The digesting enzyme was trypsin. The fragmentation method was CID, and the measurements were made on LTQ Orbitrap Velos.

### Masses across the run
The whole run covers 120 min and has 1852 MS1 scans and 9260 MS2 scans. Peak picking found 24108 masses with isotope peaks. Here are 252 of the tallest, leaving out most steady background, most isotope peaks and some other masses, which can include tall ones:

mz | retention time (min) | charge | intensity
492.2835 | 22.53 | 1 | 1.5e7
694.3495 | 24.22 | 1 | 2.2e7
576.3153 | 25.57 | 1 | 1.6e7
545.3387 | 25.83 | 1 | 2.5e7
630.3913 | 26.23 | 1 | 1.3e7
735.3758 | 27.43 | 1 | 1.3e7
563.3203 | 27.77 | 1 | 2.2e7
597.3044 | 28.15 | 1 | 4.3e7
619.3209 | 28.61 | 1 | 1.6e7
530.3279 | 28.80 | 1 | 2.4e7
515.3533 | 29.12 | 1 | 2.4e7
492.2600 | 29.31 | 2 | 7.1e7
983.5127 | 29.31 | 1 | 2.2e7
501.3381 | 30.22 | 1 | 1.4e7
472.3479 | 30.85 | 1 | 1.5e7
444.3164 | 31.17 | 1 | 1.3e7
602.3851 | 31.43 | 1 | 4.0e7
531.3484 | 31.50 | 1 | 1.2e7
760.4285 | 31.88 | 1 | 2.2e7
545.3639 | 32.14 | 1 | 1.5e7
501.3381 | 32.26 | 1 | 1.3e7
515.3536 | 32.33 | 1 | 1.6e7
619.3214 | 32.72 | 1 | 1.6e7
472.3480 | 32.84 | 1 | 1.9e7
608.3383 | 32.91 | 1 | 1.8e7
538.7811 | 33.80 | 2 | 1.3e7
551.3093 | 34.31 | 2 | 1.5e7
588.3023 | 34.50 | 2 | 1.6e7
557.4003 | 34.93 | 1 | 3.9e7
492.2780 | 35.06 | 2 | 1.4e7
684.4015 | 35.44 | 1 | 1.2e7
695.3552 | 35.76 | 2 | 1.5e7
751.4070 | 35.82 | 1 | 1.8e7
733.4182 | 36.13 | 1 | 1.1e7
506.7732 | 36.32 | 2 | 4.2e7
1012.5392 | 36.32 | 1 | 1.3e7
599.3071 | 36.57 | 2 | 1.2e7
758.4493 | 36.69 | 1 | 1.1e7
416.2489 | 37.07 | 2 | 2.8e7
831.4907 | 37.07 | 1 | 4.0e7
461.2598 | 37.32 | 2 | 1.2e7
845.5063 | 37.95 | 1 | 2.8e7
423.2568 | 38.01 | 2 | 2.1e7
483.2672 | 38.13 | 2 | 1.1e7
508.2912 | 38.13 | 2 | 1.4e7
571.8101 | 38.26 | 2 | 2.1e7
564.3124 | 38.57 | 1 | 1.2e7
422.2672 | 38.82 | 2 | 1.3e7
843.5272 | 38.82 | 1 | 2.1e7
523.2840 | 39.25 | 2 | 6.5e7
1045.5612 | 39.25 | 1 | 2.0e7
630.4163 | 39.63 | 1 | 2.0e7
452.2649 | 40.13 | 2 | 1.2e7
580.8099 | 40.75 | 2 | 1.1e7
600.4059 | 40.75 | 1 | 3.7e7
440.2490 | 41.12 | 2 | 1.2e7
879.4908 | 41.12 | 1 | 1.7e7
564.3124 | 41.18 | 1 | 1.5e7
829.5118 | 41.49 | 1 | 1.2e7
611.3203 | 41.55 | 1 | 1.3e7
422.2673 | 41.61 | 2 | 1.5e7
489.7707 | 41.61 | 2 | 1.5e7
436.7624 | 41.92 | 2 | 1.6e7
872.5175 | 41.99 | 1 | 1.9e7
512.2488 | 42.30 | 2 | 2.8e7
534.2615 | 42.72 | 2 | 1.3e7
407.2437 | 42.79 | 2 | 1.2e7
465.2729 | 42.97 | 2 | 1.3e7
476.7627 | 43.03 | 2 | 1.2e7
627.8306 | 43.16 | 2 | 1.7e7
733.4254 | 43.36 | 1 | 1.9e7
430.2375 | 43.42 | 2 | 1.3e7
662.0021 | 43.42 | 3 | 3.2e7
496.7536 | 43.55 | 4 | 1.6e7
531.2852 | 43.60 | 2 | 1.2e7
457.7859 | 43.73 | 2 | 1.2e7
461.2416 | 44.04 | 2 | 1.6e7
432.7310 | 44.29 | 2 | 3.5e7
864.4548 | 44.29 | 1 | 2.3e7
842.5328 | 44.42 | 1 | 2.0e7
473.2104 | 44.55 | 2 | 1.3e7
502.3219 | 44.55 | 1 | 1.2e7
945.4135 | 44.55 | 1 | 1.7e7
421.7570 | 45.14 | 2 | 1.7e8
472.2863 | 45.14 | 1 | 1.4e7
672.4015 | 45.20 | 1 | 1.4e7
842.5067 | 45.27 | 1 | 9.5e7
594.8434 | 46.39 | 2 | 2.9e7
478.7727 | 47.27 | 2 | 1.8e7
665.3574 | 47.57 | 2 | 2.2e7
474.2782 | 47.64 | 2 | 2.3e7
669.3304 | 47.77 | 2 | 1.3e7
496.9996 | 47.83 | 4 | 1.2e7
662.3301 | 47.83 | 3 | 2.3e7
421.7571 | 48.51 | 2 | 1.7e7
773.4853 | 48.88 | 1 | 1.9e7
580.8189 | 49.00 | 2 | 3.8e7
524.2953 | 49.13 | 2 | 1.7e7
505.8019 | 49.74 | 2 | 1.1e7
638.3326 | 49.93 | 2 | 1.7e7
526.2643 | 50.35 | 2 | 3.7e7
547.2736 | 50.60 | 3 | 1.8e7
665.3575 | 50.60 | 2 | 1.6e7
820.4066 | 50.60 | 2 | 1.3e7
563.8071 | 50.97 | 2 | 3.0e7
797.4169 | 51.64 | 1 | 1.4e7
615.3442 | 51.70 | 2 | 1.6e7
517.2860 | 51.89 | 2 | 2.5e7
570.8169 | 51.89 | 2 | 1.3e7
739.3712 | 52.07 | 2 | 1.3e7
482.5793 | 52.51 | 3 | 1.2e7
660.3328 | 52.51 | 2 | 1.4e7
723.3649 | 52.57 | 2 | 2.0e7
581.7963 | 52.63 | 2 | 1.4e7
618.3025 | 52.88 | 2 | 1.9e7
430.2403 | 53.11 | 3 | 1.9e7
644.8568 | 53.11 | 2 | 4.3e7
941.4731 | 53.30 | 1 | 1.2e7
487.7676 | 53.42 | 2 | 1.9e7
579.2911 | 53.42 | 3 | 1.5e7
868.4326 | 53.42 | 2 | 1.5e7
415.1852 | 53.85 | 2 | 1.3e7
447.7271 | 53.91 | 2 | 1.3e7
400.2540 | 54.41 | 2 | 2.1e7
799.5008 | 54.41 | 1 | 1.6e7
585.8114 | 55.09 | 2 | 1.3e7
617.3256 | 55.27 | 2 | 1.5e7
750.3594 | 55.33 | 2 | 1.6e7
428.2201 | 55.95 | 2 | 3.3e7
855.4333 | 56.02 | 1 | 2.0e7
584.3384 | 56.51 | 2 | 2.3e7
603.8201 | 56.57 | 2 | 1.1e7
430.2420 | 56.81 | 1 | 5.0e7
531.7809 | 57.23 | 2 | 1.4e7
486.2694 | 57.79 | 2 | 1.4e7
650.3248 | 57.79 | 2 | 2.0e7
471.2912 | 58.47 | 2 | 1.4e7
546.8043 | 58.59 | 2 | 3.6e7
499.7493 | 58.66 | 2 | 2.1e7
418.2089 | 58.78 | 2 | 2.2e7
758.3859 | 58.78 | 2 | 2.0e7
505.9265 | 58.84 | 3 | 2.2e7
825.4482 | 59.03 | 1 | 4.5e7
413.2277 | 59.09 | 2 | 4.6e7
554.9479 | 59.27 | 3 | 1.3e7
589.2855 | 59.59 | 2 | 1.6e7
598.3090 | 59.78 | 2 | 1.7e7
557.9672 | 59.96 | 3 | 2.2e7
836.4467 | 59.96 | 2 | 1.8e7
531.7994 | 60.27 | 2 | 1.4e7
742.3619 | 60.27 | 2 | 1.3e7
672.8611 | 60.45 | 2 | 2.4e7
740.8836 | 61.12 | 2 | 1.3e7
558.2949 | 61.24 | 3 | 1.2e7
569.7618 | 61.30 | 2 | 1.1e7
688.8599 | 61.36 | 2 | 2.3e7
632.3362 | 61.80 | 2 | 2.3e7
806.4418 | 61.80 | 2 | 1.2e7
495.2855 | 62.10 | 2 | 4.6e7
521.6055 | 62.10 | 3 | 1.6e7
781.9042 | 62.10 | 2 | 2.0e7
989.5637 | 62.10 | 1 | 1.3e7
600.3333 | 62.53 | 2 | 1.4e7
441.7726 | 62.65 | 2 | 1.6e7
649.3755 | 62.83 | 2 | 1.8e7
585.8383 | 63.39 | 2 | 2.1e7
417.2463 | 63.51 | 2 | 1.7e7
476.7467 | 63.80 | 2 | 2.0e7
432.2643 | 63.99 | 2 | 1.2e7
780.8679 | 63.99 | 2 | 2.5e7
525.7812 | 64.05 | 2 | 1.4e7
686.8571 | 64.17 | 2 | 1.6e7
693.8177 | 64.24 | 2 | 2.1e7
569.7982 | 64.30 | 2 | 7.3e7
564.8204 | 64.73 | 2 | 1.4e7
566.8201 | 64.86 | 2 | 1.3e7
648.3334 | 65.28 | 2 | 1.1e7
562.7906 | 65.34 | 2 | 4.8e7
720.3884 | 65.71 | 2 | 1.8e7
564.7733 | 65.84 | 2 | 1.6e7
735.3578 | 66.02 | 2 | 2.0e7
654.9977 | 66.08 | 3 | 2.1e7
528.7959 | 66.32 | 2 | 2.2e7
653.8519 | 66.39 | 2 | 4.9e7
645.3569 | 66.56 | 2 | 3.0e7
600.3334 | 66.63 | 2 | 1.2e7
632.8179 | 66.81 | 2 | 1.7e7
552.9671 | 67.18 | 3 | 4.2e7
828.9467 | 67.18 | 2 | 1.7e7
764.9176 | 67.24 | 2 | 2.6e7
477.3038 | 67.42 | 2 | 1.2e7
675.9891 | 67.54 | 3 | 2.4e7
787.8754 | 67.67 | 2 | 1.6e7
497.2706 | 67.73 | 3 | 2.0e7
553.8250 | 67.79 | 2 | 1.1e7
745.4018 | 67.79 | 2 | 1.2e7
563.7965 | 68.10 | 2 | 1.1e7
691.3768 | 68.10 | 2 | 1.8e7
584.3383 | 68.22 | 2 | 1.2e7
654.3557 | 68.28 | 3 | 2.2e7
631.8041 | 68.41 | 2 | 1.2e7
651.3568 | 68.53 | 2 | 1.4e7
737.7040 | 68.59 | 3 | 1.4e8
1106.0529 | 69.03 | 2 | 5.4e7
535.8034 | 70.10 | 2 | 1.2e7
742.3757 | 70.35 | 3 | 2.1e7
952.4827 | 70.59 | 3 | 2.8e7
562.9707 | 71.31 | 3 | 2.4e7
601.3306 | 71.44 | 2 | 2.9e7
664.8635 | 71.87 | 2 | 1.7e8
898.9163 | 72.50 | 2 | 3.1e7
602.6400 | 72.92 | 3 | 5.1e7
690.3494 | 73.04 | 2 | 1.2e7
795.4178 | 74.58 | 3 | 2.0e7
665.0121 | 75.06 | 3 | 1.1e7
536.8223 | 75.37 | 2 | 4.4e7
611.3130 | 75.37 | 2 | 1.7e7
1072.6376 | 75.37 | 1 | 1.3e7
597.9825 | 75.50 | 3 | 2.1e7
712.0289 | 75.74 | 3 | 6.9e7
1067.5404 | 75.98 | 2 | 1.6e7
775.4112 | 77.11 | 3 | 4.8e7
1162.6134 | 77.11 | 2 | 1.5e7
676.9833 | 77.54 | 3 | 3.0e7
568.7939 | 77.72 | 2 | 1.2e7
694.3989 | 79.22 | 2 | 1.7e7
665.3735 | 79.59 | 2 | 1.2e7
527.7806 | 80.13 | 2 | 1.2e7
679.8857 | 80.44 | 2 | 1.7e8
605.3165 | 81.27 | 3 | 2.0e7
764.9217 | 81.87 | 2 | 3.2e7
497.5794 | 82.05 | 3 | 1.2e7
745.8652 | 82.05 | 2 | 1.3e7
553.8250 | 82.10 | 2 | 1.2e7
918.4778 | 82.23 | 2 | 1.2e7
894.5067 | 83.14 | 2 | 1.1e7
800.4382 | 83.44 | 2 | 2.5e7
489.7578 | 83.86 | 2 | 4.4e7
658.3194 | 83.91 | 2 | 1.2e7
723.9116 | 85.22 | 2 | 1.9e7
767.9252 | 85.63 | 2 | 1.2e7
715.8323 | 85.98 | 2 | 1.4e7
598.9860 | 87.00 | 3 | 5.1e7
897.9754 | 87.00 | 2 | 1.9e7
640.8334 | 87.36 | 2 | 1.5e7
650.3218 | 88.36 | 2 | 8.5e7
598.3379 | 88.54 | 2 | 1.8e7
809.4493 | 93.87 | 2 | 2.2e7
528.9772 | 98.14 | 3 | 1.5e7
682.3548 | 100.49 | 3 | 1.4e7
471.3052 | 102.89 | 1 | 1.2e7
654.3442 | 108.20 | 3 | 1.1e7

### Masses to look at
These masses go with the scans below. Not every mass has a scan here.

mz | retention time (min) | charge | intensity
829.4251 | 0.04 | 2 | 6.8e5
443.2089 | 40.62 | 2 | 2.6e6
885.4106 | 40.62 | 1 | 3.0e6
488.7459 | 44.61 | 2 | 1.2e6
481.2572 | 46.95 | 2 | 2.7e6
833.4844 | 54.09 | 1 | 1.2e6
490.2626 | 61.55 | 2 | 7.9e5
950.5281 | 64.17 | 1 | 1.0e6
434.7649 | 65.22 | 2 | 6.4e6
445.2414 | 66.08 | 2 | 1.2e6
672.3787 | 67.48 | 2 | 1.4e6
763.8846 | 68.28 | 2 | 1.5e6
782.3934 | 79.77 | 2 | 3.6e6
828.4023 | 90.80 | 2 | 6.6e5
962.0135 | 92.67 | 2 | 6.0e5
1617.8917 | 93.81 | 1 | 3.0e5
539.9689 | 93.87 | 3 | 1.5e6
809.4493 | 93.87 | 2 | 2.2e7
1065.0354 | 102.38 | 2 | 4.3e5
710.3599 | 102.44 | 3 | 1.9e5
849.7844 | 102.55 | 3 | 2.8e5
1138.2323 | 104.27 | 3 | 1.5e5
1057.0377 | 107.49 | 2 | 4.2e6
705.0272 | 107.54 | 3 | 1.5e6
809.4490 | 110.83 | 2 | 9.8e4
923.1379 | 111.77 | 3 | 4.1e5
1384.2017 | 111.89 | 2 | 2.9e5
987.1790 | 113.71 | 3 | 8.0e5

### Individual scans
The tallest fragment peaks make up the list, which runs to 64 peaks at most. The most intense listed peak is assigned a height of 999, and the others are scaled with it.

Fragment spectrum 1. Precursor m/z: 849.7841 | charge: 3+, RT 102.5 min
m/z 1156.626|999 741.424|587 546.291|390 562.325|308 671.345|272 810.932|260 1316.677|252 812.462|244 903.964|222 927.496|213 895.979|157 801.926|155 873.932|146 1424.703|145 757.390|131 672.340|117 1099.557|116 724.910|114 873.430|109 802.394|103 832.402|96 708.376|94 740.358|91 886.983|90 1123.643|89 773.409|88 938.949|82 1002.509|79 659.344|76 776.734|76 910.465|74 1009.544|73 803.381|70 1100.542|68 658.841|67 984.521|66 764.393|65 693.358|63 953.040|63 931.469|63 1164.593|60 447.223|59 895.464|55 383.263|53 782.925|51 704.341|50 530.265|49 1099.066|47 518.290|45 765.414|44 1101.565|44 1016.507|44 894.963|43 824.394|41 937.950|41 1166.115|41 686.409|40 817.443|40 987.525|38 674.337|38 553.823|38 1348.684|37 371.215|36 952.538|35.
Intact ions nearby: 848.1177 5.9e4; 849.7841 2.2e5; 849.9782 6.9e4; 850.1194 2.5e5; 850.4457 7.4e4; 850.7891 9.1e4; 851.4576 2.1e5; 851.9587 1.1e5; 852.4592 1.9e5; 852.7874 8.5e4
Putative peptide: GMDIINLGIGDPDLPTLAPVVEAAR (90%)
Explained peaks: 741.424 (y7), 371.215 (y7²⁺), 812.462 (y8 +A), 1123.643 (y11 +PTL), 562.325 (y11²⁺), 724.910 (y14²⁺ +PDL), 810.932 (y16²⁺ +GD), 895.979 (y18²⁺ +GI), 952.538 (y19²⁺ +L), 1009.544 (y20²⁺ +N), 530.265 (b5), 757.390 (b7 +NL), 927.496 (b9 +GI), 984.521 (b10 +G), 1099.557 (b11 +D), 1424.703 (b14 +PDL), 773.409 (y15-H2O²⁺), 801.926 (y16-H2O²⁺), 886.983 (y18-H2O²⁺), 740.358 (b7-NH3), 910.465 (b9-NH3), 953.040 (y19²⁺ iso1)

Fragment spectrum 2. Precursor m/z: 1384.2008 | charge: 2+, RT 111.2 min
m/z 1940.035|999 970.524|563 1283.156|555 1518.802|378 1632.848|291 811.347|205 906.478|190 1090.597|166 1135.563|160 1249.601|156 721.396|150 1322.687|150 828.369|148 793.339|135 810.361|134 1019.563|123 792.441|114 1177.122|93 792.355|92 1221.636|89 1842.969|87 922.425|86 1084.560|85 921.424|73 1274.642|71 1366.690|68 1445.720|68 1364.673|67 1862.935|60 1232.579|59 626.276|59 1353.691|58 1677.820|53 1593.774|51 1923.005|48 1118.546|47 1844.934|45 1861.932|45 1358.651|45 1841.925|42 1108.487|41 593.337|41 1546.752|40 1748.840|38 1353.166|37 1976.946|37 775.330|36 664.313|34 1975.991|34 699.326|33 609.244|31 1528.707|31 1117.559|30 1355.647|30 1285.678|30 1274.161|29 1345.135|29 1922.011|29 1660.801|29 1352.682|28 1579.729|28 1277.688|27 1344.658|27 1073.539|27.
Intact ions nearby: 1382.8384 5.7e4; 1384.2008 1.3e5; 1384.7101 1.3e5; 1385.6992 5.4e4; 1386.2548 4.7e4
Putative peptide: TTPDGNIEPPINPVTMALNAGATFVAR (99%)
Explained peaks: 593.337 (y5), 721.396 (y7 +GA), 792.441 (y8 +A), 906.478 (y9 +N), 1019.563 (y10 +L), 1090.597 (y11 +A), 1221.636 (y12 +M), 1322.687 (y13 +T), 1518.802 (y15 +PV), 1632.848 (y16 +N), 1842.969 (y18 +PI), 1940.035 (y19 +P), 970.524 (y19²⁺), 1177.122 (y23²⁺), 1283.156 (y25²⁺ +PD), 699.326 (b7), 828.369 (b8 +E), 1135.563 (b11 +PPI), 1249.601 (b12 +N), 1445.720 (b14 +PV), 1546.752 (b15 +T), 1677.820 (b16 +M), 1748.840 (b17 +A), 1861.932 (b18 +L), 1975.991 (b19 +N), 1922.011 (y19-H2O), 1923.005 (y19-NH3), 1274.161 (y25-H2O²⁺), 1274.642 (y25-NH3²⁺), 810.361 (b8-H2O), 811.347 (b8-NH3), 1117.559 (b11-H2O), 1118.546 (b11-NH3), 1232.579 (b12-NH3), 1660.801 (b16-NH3), 626.276 (int PDGNIE), 1862.935 (b18 iso1)

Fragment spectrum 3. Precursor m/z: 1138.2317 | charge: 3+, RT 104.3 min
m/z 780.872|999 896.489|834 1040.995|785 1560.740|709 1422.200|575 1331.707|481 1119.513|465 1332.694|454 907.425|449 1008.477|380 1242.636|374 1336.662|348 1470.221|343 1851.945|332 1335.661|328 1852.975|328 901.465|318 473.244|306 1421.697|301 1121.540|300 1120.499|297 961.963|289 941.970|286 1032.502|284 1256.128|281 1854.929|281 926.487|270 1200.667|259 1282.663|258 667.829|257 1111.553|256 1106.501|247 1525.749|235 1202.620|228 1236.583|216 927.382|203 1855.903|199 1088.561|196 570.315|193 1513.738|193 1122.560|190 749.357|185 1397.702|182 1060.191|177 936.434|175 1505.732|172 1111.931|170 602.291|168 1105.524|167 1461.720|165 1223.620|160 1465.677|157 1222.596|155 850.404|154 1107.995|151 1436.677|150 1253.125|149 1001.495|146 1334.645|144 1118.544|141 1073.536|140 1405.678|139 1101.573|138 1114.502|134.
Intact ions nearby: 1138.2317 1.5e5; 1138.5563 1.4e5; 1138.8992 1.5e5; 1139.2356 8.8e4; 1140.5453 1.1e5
Putative peptide: IQINKEFVDIMPQDYLDLVETGTFESPNR via the M+1 peak (90%)
Explained peaks: 473.244 (y4), 602.291 (y5 +E), 749.357 (y6 +F), 850.404 (y7 +T), 907.425 (y8 +G), 1008.477 (y9 +T), 1236.583 (y11 +VE), 1855.903 (y16), 1040.995 (y18²⁺ +PQ), 1106.501 (y19²⁺ +M), 1200.667 (b10), 1331.707 (b11 +M), 1088.561 (b18²⁺), 1202.620 (b20²⁺ +VE), 1253.125 (b21²⁺ +T), 1405.678 (b24²⁺ +GTF), 1470.221 (b25²⁺ +E), 1513.738 (b26²⁺ +S), 1119.513 (y10-H2O), 1120.499 (y10-NH3), 1560.740 (y14-NH3), 780.872 (y14-NH3²⁺), 1032.502 (y18-NH3²⁺), 1334.645 (y23-H2O²⁺), 1461.720 (b25-NH3²⁺)

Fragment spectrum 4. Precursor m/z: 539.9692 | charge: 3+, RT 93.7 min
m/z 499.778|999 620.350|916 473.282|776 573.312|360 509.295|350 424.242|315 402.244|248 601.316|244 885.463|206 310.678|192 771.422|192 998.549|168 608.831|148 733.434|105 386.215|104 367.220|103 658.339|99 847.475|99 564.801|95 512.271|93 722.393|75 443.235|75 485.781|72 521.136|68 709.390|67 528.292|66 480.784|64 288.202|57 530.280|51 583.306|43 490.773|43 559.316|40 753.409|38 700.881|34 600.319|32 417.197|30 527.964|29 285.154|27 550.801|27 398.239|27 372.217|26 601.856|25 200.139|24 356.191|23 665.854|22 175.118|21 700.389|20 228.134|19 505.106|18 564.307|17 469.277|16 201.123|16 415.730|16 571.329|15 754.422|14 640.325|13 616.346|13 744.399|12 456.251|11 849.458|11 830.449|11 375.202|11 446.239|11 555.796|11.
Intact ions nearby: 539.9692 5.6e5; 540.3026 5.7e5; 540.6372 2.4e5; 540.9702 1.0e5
Putative peptide: LSDTLAGINLFANIR (99%)
Explained peaks: 175.118 (y1 +R), 288.202 (y2 +I), 402.244 (y3 +N), 473.282 (y4 +A), 620.350 (y5 +F), 310.678 (y5²⁺), 733.434 (y6 +L), 367.220 (y6²⁺), 847.475 (y7 +N), 424.242 (y7²⁺), 480.784 (y8²⁺ +I), 509.295 (y9²⁺ +G), 709.390 (y13²⁺), 201.123 (b2 +LS), 417.197 (b4 +DT), 530.280 (b5 +L), 601.316 (b6 +A), 658.339 (b7 +G), 771.422 (b8 +I), 885.463 (b9 +N), 998.549 (b10 +L), 456.251 (y4-NH3), 830.449 (y7-NH3), 415.730 (y7-NH3²⁺), 700.389 (y13-H2O²⁺), 700.881 (y13-NH3²⁺), 744.399 (y14-NH3²⁺), 512.271 (b5-H2O), 583.306 (b6-H2O), 640.325 (b7-H2O), 753.409 (b8-H2O), 200.139 (int IN-CO), 228.134 (int IN), 285.154 (int GIN), 356.191 (int AGIN), 375.202 (int NLF), 398.239 (int GINL), 446.239 (int NLFA)

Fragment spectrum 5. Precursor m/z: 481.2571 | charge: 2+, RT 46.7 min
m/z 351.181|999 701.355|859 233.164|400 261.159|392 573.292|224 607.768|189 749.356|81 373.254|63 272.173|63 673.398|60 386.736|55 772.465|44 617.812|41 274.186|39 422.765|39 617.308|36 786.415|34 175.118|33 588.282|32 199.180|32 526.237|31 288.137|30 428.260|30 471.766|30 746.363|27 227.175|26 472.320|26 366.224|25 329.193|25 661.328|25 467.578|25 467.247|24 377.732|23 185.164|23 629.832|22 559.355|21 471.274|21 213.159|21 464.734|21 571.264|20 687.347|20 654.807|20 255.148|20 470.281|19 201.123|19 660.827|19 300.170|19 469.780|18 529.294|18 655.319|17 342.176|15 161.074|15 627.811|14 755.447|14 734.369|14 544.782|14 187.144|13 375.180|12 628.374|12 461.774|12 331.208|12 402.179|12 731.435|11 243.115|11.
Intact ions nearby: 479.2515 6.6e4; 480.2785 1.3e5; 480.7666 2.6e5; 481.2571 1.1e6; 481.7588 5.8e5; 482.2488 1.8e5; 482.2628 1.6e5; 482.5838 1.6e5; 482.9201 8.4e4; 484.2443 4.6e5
Putative peptide: none found

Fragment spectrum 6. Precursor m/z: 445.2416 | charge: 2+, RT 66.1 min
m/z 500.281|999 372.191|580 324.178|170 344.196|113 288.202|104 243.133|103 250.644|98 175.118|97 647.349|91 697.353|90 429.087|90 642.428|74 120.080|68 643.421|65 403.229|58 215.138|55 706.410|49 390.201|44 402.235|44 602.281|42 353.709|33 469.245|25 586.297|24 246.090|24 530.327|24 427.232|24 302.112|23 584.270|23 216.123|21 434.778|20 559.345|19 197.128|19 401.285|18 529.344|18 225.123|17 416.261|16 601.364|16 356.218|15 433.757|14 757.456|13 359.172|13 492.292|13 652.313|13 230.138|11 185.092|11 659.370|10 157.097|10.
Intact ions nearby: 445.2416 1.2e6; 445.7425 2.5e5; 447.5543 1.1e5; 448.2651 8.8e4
Putative peptide: ELFPDIR (80%)
Explained peaks: 175.118 (y1 +R), 288.202 (y2 +I), 403.229 (y3 +D), 500.281 (y4 +P), 250.644 (y4²⁺), 647.349 (y5 +F), 324.178 (y5²⁺), 243.133 (b2 +EL), 390.201 (b3 +F), 602.281 (b5 +PD), 225.123 (b2-H2O), 372.191 (b3-H2O), 469.245 (b4-H2O), 584.270 (b5-H2O), 697.353 (b6-H2O), 215.138 (a2), 120.080 (immonium F)

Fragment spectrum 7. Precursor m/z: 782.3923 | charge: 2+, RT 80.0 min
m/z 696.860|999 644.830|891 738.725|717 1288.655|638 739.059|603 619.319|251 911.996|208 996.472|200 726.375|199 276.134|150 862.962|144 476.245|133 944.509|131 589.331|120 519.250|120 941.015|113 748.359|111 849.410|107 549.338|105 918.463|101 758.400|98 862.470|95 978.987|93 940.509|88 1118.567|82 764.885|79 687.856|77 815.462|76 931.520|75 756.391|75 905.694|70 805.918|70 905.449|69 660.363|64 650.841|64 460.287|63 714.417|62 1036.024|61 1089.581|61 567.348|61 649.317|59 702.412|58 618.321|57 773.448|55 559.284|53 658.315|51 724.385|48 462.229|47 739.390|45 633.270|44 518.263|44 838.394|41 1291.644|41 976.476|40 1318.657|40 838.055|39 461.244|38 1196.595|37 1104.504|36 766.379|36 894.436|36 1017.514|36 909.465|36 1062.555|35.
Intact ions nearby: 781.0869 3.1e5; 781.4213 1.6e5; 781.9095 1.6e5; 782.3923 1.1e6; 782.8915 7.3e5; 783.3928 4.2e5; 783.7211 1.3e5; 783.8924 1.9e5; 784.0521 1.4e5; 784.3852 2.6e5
Putative peptide: FQPEMSAALETLAR (99%)
Explained peaks: 460.287 (y4), 589.331 (y5 +E), 702.412 (y6 +L), 773.448 (y7 +A), 931.520 (y9 +SA), 1062.555 (y10 +M), 1288.655 (y12 +PE), 644.830 (y12²⁺), 276.134 (b2 +FQ), 633.270 (b5 +PEM), 1104.504 (b10)

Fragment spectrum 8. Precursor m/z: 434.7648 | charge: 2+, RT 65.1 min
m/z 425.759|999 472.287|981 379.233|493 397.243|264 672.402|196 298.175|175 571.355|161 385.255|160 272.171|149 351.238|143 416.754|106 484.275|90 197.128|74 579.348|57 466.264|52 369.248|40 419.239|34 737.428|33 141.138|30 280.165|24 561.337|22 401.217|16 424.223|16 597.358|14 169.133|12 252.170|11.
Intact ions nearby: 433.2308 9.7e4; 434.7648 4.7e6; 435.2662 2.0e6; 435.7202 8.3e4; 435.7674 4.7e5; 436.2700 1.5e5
Putative peptide: LLEQIPR (60%)
Explained peaks: 272.171 (y2 +PR), 385.255 (y3 +I), 484.275 (b4), 597.358 (b5 +I), 737.428 (y6-H2O), 466.264 (b4-H2O), 579.348 (b5-H2O), 425.759 (prec-H2O²⁺)

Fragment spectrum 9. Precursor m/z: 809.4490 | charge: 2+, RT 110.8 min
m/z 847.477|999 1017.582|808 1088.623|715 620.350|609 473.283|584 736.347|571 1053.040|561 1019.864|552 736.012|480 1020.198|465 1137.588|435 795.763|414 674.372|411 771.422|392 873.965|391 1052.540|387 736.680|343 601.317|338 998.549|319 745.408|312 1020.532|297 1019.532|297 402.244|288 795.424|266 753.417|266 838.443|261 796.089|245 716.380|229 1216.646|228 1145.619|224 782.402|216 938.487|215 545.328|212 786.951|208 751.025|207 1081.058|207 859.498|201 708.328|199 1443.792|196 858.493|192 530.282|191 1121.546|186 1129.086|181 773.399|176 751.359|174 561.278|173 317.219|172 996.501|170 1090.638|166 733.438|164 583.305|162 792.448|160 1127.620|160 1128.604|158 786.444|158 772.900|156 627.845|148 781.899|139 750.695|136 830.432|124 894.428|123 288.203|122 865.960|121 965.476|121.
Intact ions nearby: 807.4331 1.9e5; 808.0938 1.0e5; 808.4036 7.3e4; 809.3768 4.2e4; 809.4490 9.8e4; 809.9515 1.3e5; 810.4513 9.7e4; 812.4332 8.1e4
Same neutral mass as scan 4, in a different charge state, but 17 min later. Shared peaks include scan 4's b8, b10, y2, y3, y4, y5, y6 and y7.
Putative peptide: LSDTLAGINLFANIR (99%)
Explained peaks: 288.203 (y2 +IR), 402.244 (y3 +N), 473.283 (y4 +A), 620.350 (y5 +F), 733.438 (y6 +L), 847.477 (y7 +N), 1017.582 (y9 +GI), 1088.623 (y10 +A), 530.282 (b5), 601.317 (b6 +A), 771.422 (b8 +GI), 998.549 (b10 +NL), 1145.619 (b11 +F), 1216.646 (b12 +A), 1443.792 (b14 +NI), 583.305 (b6-H2O), 753.417 (b8-H2O), 1127.620 (b11-H2O), 1128.604 (b11-NH3)

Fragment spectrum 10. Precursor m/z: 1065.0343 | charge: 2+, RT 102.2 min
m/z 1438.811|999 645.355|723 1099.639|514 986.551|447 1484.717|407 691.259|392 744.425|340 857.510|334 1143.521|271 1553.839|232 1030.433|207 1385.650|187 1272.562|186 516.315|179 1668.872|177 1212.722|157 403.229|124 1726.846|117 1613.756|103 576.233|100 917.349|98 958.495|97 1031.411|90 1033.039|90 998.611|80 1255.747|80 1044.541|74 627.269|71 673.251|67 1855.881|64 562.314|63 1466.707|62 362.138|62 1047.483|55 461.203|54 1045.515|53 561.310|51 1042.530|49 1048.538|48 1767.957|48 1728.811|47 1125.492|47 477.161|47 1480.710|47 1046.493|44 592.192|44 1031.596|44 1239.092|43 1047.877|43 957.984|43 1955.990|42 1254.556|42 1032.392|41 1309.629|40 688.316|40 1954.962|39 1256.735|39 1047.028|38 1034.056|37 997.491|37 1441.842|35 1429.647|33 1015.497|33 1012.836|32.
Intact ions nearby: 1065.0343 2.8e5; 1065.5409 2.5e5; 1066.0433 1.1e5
Putative peptide: VDM[Oxidation]VDDPELLELVELEVR (99%)
Explained peaks: 403.229 (y3 +EVR), 516.315 (y4 +L), 645.355 (y5 +E), 744.425 (y6 +V), 857.510 (y7 +L), 986.551 (y8 +E), 1099.639 (y9 +L), 1212.722 (y10 +L), 1438.811 (y12 +PE), 1553.839 (y13 +D), 1668.872 (y14 +D), 957.984 (y16²⁺ +M[Oxidation]V), 1015.497 (y17²⁺ +D), 362.138 (b3 +VDM[Oxidation]), 461.203 (b4 +V), 576.233 (b5 +D), 691.259 (b6 +D), 917.349 (b8 +PE), 1030.433 (b9 +L), 1143.521 (b10 +L), 1272.562 (b11 +E), 1385.650 (b12 +L), 1484.717 (b13 +V), 1613.756 (b14 +E), 1726.846 (b15 +L), 1855.881 (b16 +E), 1954.962 (b17 +V), 673.251 (b6-H2O), 1254.556 (b11-H2O), 1466.707 (b13-H2O), 1033.039 (prec-CH4SO²⁺), 477.161 (int DM[Oxidation]VD), 958.495 (y16²⁺ iso1)

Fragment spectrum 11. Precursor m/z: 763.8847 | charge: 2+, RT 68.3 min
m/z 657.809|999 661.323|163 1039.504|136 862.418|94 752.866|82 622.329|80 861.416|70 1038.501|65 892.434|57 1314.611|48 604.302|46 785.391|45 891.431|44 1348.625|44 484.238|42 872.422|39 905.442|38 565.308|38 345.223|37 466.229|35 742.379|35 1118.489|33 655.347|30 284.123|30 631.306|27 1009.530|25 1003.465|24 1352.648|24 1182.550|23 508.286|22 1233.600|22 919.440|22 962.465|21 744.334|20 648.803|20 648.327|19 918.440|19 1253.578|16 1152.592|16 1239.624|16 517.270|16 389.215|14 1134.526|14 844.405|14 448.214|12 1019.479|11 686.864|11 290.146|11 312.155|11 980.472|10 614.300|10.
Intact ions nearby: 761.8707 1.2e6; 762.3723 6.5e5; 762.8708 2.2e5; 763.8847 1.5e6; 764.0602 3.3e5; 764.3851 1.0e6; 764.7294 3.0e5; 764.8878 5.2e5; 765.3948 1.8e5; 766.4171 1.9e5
Putative peptide: VLPVDMSYGGYAVR (99%)
Explained peaks: 345.223 (y3 +AVR), 508.286 (y4 +Y), 565.308 (y5 +G), 622.329 (y6 +G), 785.391 (y7 +Y), 872.422 (y8 +S), 1003.465 (y9 +M), 1118.489 (y10 +D), 1314.611 (y12 +PV), 657.809 (y12²⁺), 655.347 (b6), 742.379 (b7 +S), 905.442 (b8 +Y), 962.465 (b9 +G), 1019.479 (b10 +G), 1182.550 (b11 +Y), 1253.578 (b12 +A), 1352.648 (b13 +V), 648.803 (y12-H2O²⁺), 312.155 (int PVD)

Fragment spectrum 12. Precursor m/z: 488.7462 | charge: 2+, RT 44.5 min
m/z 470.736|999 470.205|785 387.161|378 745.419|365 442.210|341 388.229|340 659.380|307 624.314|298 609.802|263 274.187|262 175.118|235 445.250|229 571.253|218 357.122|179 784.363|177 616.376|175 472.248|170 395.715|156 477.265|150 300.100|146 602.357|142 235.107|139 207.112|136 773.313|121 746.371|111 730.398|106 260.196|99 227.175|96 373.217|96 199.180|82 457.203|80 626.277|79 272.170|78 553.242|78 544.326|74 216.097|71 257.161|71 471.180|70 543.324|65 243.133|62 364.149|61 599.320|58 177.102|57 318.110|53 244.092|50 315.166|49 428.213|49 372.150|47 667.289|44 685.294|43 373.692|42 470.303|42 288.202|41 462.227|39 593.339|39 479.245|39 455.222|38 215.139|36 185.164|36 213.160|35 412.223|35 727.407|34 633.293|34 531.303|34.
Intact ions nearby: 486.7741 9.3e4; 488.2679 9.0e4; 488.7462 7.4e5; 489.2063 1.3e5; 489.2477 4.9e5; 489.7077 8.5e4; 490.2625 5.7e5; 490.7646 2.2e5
Putative peptide: EGMGLTNVR (90%)
Explained peaks: 175.118 (y1 +R), 274.187 (y2 +V), 388.229 (y3 +N), 602.357 (y5 +LT), 659.380 (y6 +G), 395.715 (y7²⁺ +M), 318.110 (b3 +EGM), 257.161 (y2-NH3), 472.248 (y4-NH3), 300.100 (b3-H2O), 357.122 (b4-H2O), 470.205 (b5-H2O), 571.253 (b6-H2O), 685.294 (b7-H2O), 784.363 (b8-H2O), 315.166 (int TNV)

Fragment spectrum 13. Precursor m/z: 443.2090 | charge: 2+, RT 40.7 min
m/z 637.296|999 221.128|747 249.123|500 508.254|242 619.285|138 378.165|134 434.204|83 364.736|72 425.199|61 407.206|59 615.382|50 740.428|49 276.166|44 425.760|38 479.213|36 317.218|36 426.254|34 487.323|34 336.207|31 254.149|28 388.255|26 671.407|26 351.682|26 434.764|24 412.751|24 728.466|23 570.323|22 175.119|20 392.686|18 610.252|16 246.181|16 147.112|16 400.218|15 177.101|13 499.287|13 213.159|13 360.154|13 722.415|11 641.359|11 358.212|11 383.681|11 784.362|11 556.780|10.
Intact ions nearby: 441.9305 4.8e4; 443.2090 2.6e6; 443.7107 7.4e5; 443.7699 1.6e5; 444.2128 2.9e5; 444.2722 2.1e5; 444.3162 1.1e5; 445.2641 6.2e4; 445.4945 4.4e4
Putative peptide: TFETMTR (99%)
Explained peaks: 175.119 (y1 +R), 276.166 (y2 +T), 407.206 (y3 +M), 508.254 (y4 +T), 637.296 (y5 +E), 784.362 (y6 +F), 392.686 (y6²⁺), 249.123 (b2 +TF), 378.165 (b3 +E), 479.213 (b4 +T), 610.252 (b5 +M), 619.285 (y5-H2O), 383.681 (y6-H2O²⁺), 360.154 (b3-H2O), 221.128 (a2), 434.204 (prec-H2O²⁺)

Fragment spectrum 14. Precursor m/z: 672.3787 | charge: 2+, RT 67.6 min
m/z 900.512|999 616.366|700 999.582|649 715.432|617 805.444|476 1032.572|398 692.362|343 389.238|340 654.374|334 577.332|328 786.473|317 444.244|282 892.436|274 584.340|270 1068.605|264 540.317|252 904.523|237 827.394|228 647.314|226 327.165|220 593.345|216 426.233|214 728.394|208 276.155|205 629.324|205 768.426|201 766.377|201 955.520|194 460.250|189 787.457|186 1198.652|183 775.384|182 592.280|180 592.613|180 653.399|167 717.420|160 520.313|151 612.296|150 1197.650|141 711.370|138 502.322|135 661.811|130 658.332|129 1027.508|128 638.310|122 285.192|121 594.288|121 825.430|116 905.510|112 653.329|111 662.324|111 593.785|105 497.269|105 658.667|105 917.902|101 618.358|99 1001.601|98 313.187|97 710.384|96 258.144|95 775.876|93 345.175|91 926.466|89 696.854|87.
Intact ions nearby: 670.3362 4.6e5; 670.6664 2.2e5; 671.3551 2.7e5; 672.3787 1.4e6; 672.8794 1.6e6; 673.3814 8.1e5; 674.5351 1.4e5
Putative peptide: ASSVVNAVNILEK (99%)
Explained peaks: 276.155 (y2 +EK), 389.238 (y3 +L), 502.322 (y4 +I), 616.366 (y5 +N), 715.432 (y6 +V), 786.473 (y7 +A), 900.512 (y8 +N), 999.582 (y9 +V), 593.345 (y11²⁺ +SV), 345.175 (b4), 444.244 (b5 +V), 629.324 (b7 +NA), 728.394 (b8 +V), 955.520 (b10 +NI), 1068.605 (b11 +L), 1197.650 (b12 +E), 258.144 (y2-H2O), 584.340 (y11-H2O²⁺), 327.165 (b4-H2O), 426.233 (b5-H2O), 612.296 (b7-NH3), 710.384 (b8-H2O), 711.370 (b8-NH3), 313.187 (int VVN), 1198.652 (b12 iso1)

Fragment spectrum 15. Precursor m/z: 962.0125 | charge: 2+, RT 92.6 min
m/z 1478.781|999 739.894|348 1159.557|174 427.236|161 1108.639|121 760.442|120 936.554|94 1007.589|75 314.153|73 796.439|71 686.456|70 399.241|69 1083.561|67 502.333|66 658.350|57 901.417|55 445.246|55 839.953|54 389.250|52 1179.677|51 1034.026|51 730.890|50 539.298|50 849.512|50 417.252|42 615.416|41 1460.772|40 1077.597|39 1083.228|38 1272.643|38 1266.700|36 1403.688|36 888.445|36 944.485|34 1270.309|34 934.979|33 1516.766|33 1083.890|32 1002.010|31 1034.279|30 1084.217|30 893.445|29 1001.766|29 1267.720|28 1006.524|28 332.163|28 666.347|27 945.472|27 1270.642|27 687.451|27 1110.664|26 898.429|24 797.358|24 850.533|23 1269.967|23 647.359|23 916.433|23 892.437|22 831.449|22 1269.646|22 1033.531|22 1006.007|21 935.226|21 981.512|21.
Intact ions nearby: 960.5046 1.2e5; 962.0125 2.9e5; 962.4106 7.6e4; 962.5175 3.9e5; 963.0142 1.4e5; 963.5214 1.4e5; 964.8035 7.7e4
Putative peptide: LMSIPDSATASYALLLTR (99%)
Explained peaks: 389.250 (y3 +LTR), 502.333 (y4 +L), 615.416 (y5 +L), 686.456 (y6 +A), 849.512 (y7 +Y), 936.554 (y8 +S), 1007.589 (y9 +A), 1108.639 (y10 +T), 1179.677 (y11 +A), 1266.700 (y12 +S), 1478.781 (y14 +PD), 739.894 (y14²⁺), 796.439 (y15²⁺ +I), 839.953 (y16²⁺ +S), 332.163 (b3 +LMS), 445.246 (b4 +I), 916.433 (b9), 1460.772 (y14-H2O), 730.890 (y14-H2O²⁺), 831.449 (y16-NH3²⁺), 314.153 (b3-H2O), 427.236 (b4-H2O), 898.429 (b9-H2O), 1403.688 (b14-H2O), 1516.766 (b15-H2O), 417.252 (a4), 888.445 (a9)

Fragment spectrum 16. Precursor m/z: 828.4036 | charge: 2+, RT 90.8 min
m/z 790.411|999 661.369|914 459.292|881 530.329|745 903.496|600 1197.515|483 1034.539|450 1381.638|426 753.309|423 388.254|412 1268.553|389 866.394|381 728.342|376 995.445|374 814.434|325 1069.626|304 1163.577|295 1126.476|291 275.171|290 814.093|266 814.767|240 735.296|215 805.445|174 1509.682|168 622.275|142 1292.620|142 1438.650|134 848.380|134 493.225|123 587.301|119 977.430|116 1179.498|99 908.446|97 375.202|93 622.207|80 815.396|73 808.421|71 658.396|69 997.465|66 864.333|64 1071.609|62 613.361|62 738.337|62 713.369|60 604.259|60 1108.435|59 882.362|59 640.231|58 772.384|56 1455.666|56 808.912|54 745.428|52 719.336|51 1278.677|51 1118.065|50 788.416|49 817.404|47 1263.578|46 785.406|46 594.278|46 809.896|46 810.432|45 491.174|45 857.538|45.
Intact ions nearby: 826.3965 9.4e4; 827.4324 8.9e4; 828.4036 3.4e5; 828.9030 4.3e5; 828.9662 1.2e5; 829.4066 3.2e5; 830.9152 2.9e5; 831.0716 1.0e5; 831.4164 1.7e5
Putative peptide: ISYEEMLEMAALGAK (99%)
Explained peaks: 275.171 (y3 +GAK), 388.254 (y4 +L), 459.292 (y5 +A), 530.329 (y6 +A), 661.369 (y7 +M), 790.411 (y8 +E), 903.496 (y9 +L), 1034.539 (y10 +M), 1163.577 (y11 +E), 1292.620 (y12 +E), 728.342 (y13²⁺ +Y), 493.225 (b4), 622.275 (b5 +E), 753.309 (b6 +M), 866.394 (b7 +L), 995.445 (b8 +E), 1126.476 (b9 +M), 1197.515 (b10 +A), 1268.553 (b11 +A), 1381.638 (b12 +L), 1438.650 (b13 +G), 1509.682 (b14 +A), 719.336 (y13-H2O²⁺), 604.259 (b5-H2O), 735.296 (b6-H2O), 848.380 (b7-H2O), 977.430 (b8-H2O), 1179.498 (b10-H2O), 594.278 (a5)

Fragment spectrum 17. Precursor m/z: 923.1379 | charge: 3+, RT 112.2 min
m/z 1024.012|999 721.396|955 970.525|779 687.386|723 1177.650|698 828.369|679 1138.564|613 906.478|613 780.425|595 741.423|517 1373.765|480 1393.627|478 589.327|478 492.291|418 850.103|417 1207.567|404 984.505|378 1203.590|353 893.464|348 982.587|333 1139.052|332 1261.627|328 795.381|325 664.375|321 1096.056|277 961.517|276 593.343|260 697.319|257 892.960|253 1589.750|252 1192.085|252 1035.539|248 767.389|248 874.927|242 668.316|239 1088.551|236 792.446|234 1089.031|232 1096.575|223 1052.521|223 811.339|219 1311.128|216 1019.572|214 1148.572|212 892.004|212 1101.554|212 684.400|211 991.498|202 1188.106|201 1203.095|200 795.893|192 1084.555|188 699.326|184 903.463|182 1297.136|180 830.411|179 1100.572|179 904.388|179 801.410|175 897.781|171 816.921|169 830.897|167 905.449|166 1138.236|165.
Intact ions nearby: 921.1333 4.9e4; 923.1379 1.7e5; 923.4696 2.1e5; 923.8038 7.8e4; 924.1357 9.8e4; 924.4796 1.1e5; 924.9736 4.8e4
Same neutral mass as scan 2, in a different charge state. Shared peaks include scan 2's b7, b8, y5, y7, y8, y9, y10 and y19²⁺.
Putative peptide: TTPDGNIEPPINPVTMALNAGATFVAR (90%)
Explained peaks: 492.291 (y4), 593.343 (y5 +T), 664.375 (y6 +A), 721.396 (y7 +G), 792.446 (y8 +A), 906.478 (y9 +N), 1019.572 (y10 +L), 816.921 (y16²⁺), 970.525 (y19²⁺ +PPI), 699.326 (b7), 828.369 (b8 +E), 961.517 (y19-H2O²⁺), 811.339 (b8-NH3)

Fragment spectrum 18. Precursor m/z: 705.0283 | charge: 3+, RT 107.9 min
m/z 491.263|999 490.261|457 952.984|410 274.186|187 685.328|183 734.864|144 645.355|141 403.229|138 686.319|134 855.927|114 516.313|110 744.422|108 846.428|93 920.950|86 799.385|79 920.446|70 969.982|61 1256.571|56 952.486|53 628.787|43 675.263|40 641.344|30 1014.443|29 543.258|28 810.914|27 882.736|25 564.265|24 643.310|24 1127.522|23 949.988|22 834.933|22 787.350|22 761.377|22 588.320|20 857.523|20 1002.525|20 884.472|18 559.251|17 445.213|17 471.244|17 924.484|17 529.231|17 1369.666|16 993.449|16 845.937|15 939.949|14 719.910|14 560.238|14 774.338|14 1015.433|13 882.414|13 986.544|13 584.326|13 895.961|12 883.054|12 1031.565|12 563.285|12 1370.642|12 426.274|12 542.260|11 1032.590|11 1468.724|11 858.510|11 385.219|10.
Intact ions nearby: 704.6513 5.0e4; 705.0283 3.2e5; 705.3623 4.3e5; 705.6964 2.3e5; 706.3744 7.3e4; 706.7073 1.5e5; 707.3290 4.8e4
Relative to scan 10, this peptide measures about 15.99 Da lighter. The peaks in common include scan 10's y3, y4, y5, y6 and y8. Moved by the same mass: that scan's b4 to 445.213, b5 to 560.238, b6 to 675.263, b9 to 1014.443, b10 to 1127.522.
Putative peptide: VDMVDDPELLELVELEVR (99%)
Explained peaks: 274.186 (y2 +VR), 403.229 (y3 +E), 516.313 (y4 +L), 645.355 (y5 +E), 744.422 (y6 +V), 986.544 (y8 +EL), 719.910 (y12²⁺), 834.933 (y14²⁺ +DD), 884.472 (y15²⁺ +V), 949.988 (y16²⁺ +M), 445.213 (b4), 560.238 (b5 +D), 675.263 (b6 +D), 1014.443 (b9 +PEL), 1127.522 (b10 +L), 1256.571 (b11 +E), 1369.666 (b12 +L), 1468.724 (b13 +V), 385.219 (y3-H2O), 471.244 (int ELVE)

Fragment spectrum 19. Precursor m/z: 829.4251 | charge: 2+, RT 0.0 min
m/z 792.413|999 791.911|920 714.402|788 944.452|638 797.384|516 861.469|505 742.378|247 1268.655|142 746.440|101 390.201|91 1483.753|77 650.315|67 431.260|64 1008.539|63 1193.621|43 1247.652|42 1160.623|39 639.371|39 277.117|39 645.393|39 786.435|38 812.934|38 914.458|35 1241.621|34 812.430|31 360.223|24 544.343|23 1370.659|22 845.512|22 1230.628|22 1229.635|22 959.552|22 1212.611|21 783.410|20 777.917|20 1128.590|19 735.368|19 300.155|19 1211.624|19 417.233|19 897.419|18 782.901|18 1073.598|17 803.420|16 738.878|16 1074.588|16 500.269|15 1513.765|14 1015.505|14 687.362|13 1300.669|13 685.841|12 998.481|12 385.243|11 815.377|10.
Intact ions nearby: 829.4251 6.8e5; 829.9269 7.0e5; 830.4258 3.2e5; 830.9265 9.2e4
Putative peptide: FEIPYFFPTVELVG (99%)
Explained peaks: 417.233 (y4), 714.402 (y7 +PTV), 861.469 (y8 +F), 1008.539 (y9 +F), 1268.655 (y11 +PY), 277.117 (b2 +FE), 390.201 (b3 +I), 650.315 (b5 +PY), 797.384 (b6 +F), 944.452 (b7 +F), 1241.621 (b10 +PTV), 1370.659 (b11 +E), 1483.753 (b12 +L), 639.371 (int PTVELV)

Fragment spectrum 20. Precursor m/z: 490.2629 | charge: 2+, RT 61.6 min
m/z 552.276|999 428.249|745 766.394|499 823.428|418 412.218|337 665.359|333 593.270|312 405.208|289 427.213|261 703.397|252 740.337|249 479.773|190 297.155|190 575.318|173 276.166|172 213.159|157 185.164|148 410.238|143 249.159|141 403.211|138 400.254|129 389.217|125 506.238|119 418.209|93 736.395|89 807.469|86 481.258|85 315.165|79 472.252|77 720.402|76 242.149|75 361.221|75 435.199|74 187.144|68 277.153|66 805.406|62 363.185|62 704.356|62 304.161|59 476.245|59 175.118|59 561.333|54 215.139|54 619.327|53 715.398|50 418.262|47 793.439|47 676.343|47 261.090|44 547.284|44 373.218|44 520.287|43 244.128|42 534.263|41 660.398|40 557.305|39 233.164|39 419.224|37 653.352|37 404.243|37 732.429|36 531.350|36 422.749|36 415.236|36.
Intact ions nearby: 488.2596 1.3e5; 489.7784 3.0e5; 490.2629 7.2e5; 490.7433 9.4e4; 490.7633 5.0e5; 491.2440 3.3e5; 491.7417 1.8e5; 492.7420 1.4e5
Putative peptide: GVSALFETR (99%)
Explained peaks: 175.118 (y1 +R), 276.166 (y2 +T), 405.208 (y3 +E), 552.276 (y4 +F), 665.359 (y5 +L), 736.395 (y6 +A), 823.428 (y7 +S), 412.218 (y7²⁺), 244.128 (b3 +GVS), 315.165 (b4 +A), 428.249 (b5 +L), 575.318 (b6 +F), 704.356 (b7 +E), 805.406 (b8 +T), 534.263 (y4-H2O), 403.211 (y7-H2O²⁺), 297.155 (b4-H2O), 410.238 (b5-H2O), 557.305 (b6-H2O), 400.254 (a5), 481.258 (prec-H2O²⁺)

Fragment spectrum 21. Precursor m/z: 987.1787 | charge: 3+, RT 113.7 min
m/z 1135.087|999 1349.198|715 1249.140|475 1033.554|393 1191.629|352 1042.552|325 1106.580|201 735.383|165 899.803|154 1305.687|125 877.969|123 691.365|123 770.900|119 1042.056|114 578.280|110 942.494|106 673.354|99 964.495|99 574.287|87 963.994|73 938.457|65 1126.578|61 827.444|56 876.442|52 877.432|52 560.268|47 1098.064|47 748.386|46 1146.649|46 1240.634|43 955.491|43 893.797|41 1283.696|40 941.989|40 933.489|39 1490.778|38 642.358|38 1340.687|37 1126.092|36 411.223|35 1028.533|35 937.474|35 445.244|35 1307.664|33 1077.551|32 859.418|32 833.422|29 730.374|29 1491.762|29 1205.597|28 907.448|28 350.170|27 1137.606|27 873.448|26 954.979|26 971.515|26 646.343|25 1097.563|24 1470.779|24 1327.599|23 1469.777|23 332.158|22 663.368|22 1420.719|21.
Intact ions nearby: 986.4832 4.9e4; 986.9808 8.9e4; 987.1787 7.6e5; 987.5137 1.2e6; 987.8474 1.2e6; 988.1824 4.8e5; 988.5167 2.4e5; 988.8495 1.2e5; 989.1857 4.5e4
Putative peptide: YVSLDLGQLSQ[Deamidated]TLAGQ[Deamidated]HIPETIEAFVK (70%); or YVSLDLGQ[Deamidated]LSQTLAGQ[Deamidated]HIPETIEAFVK (25%)
The fragments leave the site open.
Explained peaks under the best match: 1033.554 (y9), 1146.649 (y10 +I), 1283.696 (y11 +H), 642.358 (y11²⁺), 1469.777 (y13 +GQ[Deamidated]), 735.383 (y13²⁺), 770.900 (y14²⁺ +A), 827.444 (y15²⁺ +L), 877.969 (y16²⁺ +T), 942.494 (y17²⁺ +Q[Deamidated]), 1042.552 (y19²⁺ +LS), 1106.580 (y20²⁺ +Q), 1135.087 (y21²⁺ +G), 1191.629 (y22²⁺ +L), 1249.140 (y23²⁺ +D), 1305.687 (y24²⁺ +L), 1349.198 (y25²⁺ +S), 899.803 (y25³⁺), 350.170 (b3 +YVS), 578.280 (b5 +LD), 691.365 (b6 +L), 748.386 (b7 +G), 876.442 (b8 +Q), 1205.597 (b11 +LSQ[Deamidated]), 1490.778 (b14 +TLA), 907.448 (b17²⁺ +GQ[Deamidated]H), 963.994 (b18²⁺ +I), 933.489 (y17-H2O²⁺), 1097.563 (y20-H2O²⁺), 1098.064 (y20-NH3²⁺), 1126.092 (y21-H2O²⁺), 1126.578 (y21-NH3²⁺), 1240.634 (y23-NH3²⁺), 1340.687 (y25-NH3²⁺), 332.158 (b3-H2O), 445.244 (b4-H2O), 560.268 (b5-H2O), 673.354 (b6-H2O), 730.374 (b7-H2O), 859.418 (b8-NH3), 971.515 (b9-H2O), 954.979 (b18-H2O²⁺), 955.491 (b18-NH3²⁺), 663.368 (a6), 964.495 (b18²⁺ iso1), 1470.779 (y13 iso1)

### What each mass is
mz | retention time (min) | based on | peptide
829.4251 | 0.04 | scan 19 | FEIPYFFPTVELVG
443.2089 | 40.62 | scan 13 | TFETMTR
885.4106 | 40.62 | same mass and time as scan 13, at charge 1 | TFETMTR
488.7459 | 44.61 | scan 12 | EGMGLTNVR
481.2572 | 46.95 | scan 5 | not assigned
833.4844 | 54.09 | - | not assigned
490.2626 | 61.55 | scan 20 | GVSALFETR
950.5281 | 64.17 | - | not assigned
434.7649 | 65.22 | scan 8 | LLEQIPR (uncertain)
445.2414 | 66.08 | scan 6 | ELFPDIR (uncertain)
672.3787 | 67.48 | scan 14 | ASSVVNAVNILEK
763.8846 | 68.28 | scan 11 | VLPVDMSYGGYAVR
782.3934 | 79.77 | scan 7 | FQPEMSAALETLAR
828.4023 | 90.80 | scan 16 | ISYEEMLEMAALGAK
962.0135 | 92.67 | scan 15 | LMSIPDSATASYALLLTR
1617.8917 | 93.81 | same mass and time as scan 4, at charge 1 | LSDTLAGINLFANIR
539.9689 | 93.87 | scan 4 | LSDTLAGINLFANIR
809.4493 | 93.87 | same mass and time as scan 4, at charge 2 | LSDTLAGINLFANIR
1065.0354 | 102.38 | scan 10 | VDM[Oxidation]VDDPELLELVELEVR
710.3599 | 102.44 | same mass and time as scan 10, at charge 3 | VDM[Oxidation]VDDPELLELVELEVR
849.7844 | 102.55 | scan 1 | GMDIINLGIGDPDLPTLAPVVEAAR
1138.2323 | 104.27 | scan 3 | IQINKEFVDIMPQDYLDLVETGTFESPNR via the M+1 peak
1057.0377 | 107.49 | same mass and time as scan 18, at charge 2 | VDMVDDPELLELVELEVR
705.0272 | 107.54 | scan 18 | VDMVDDPELLELVELEVR
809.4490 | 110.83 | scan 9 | LSDTLAGINLFANIR
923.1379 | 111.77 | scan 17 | TTPDGNIEPPINPVTMALNAGATFVAR
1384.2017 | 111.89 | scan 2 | TTPDGNIEPPINPVTMALNAGATFVAR
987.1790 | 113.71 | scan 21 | YVSLDLGQLSQ[Deamidated]TLAGQ[Deamidated]HIPETIEAFVK (site uncertain)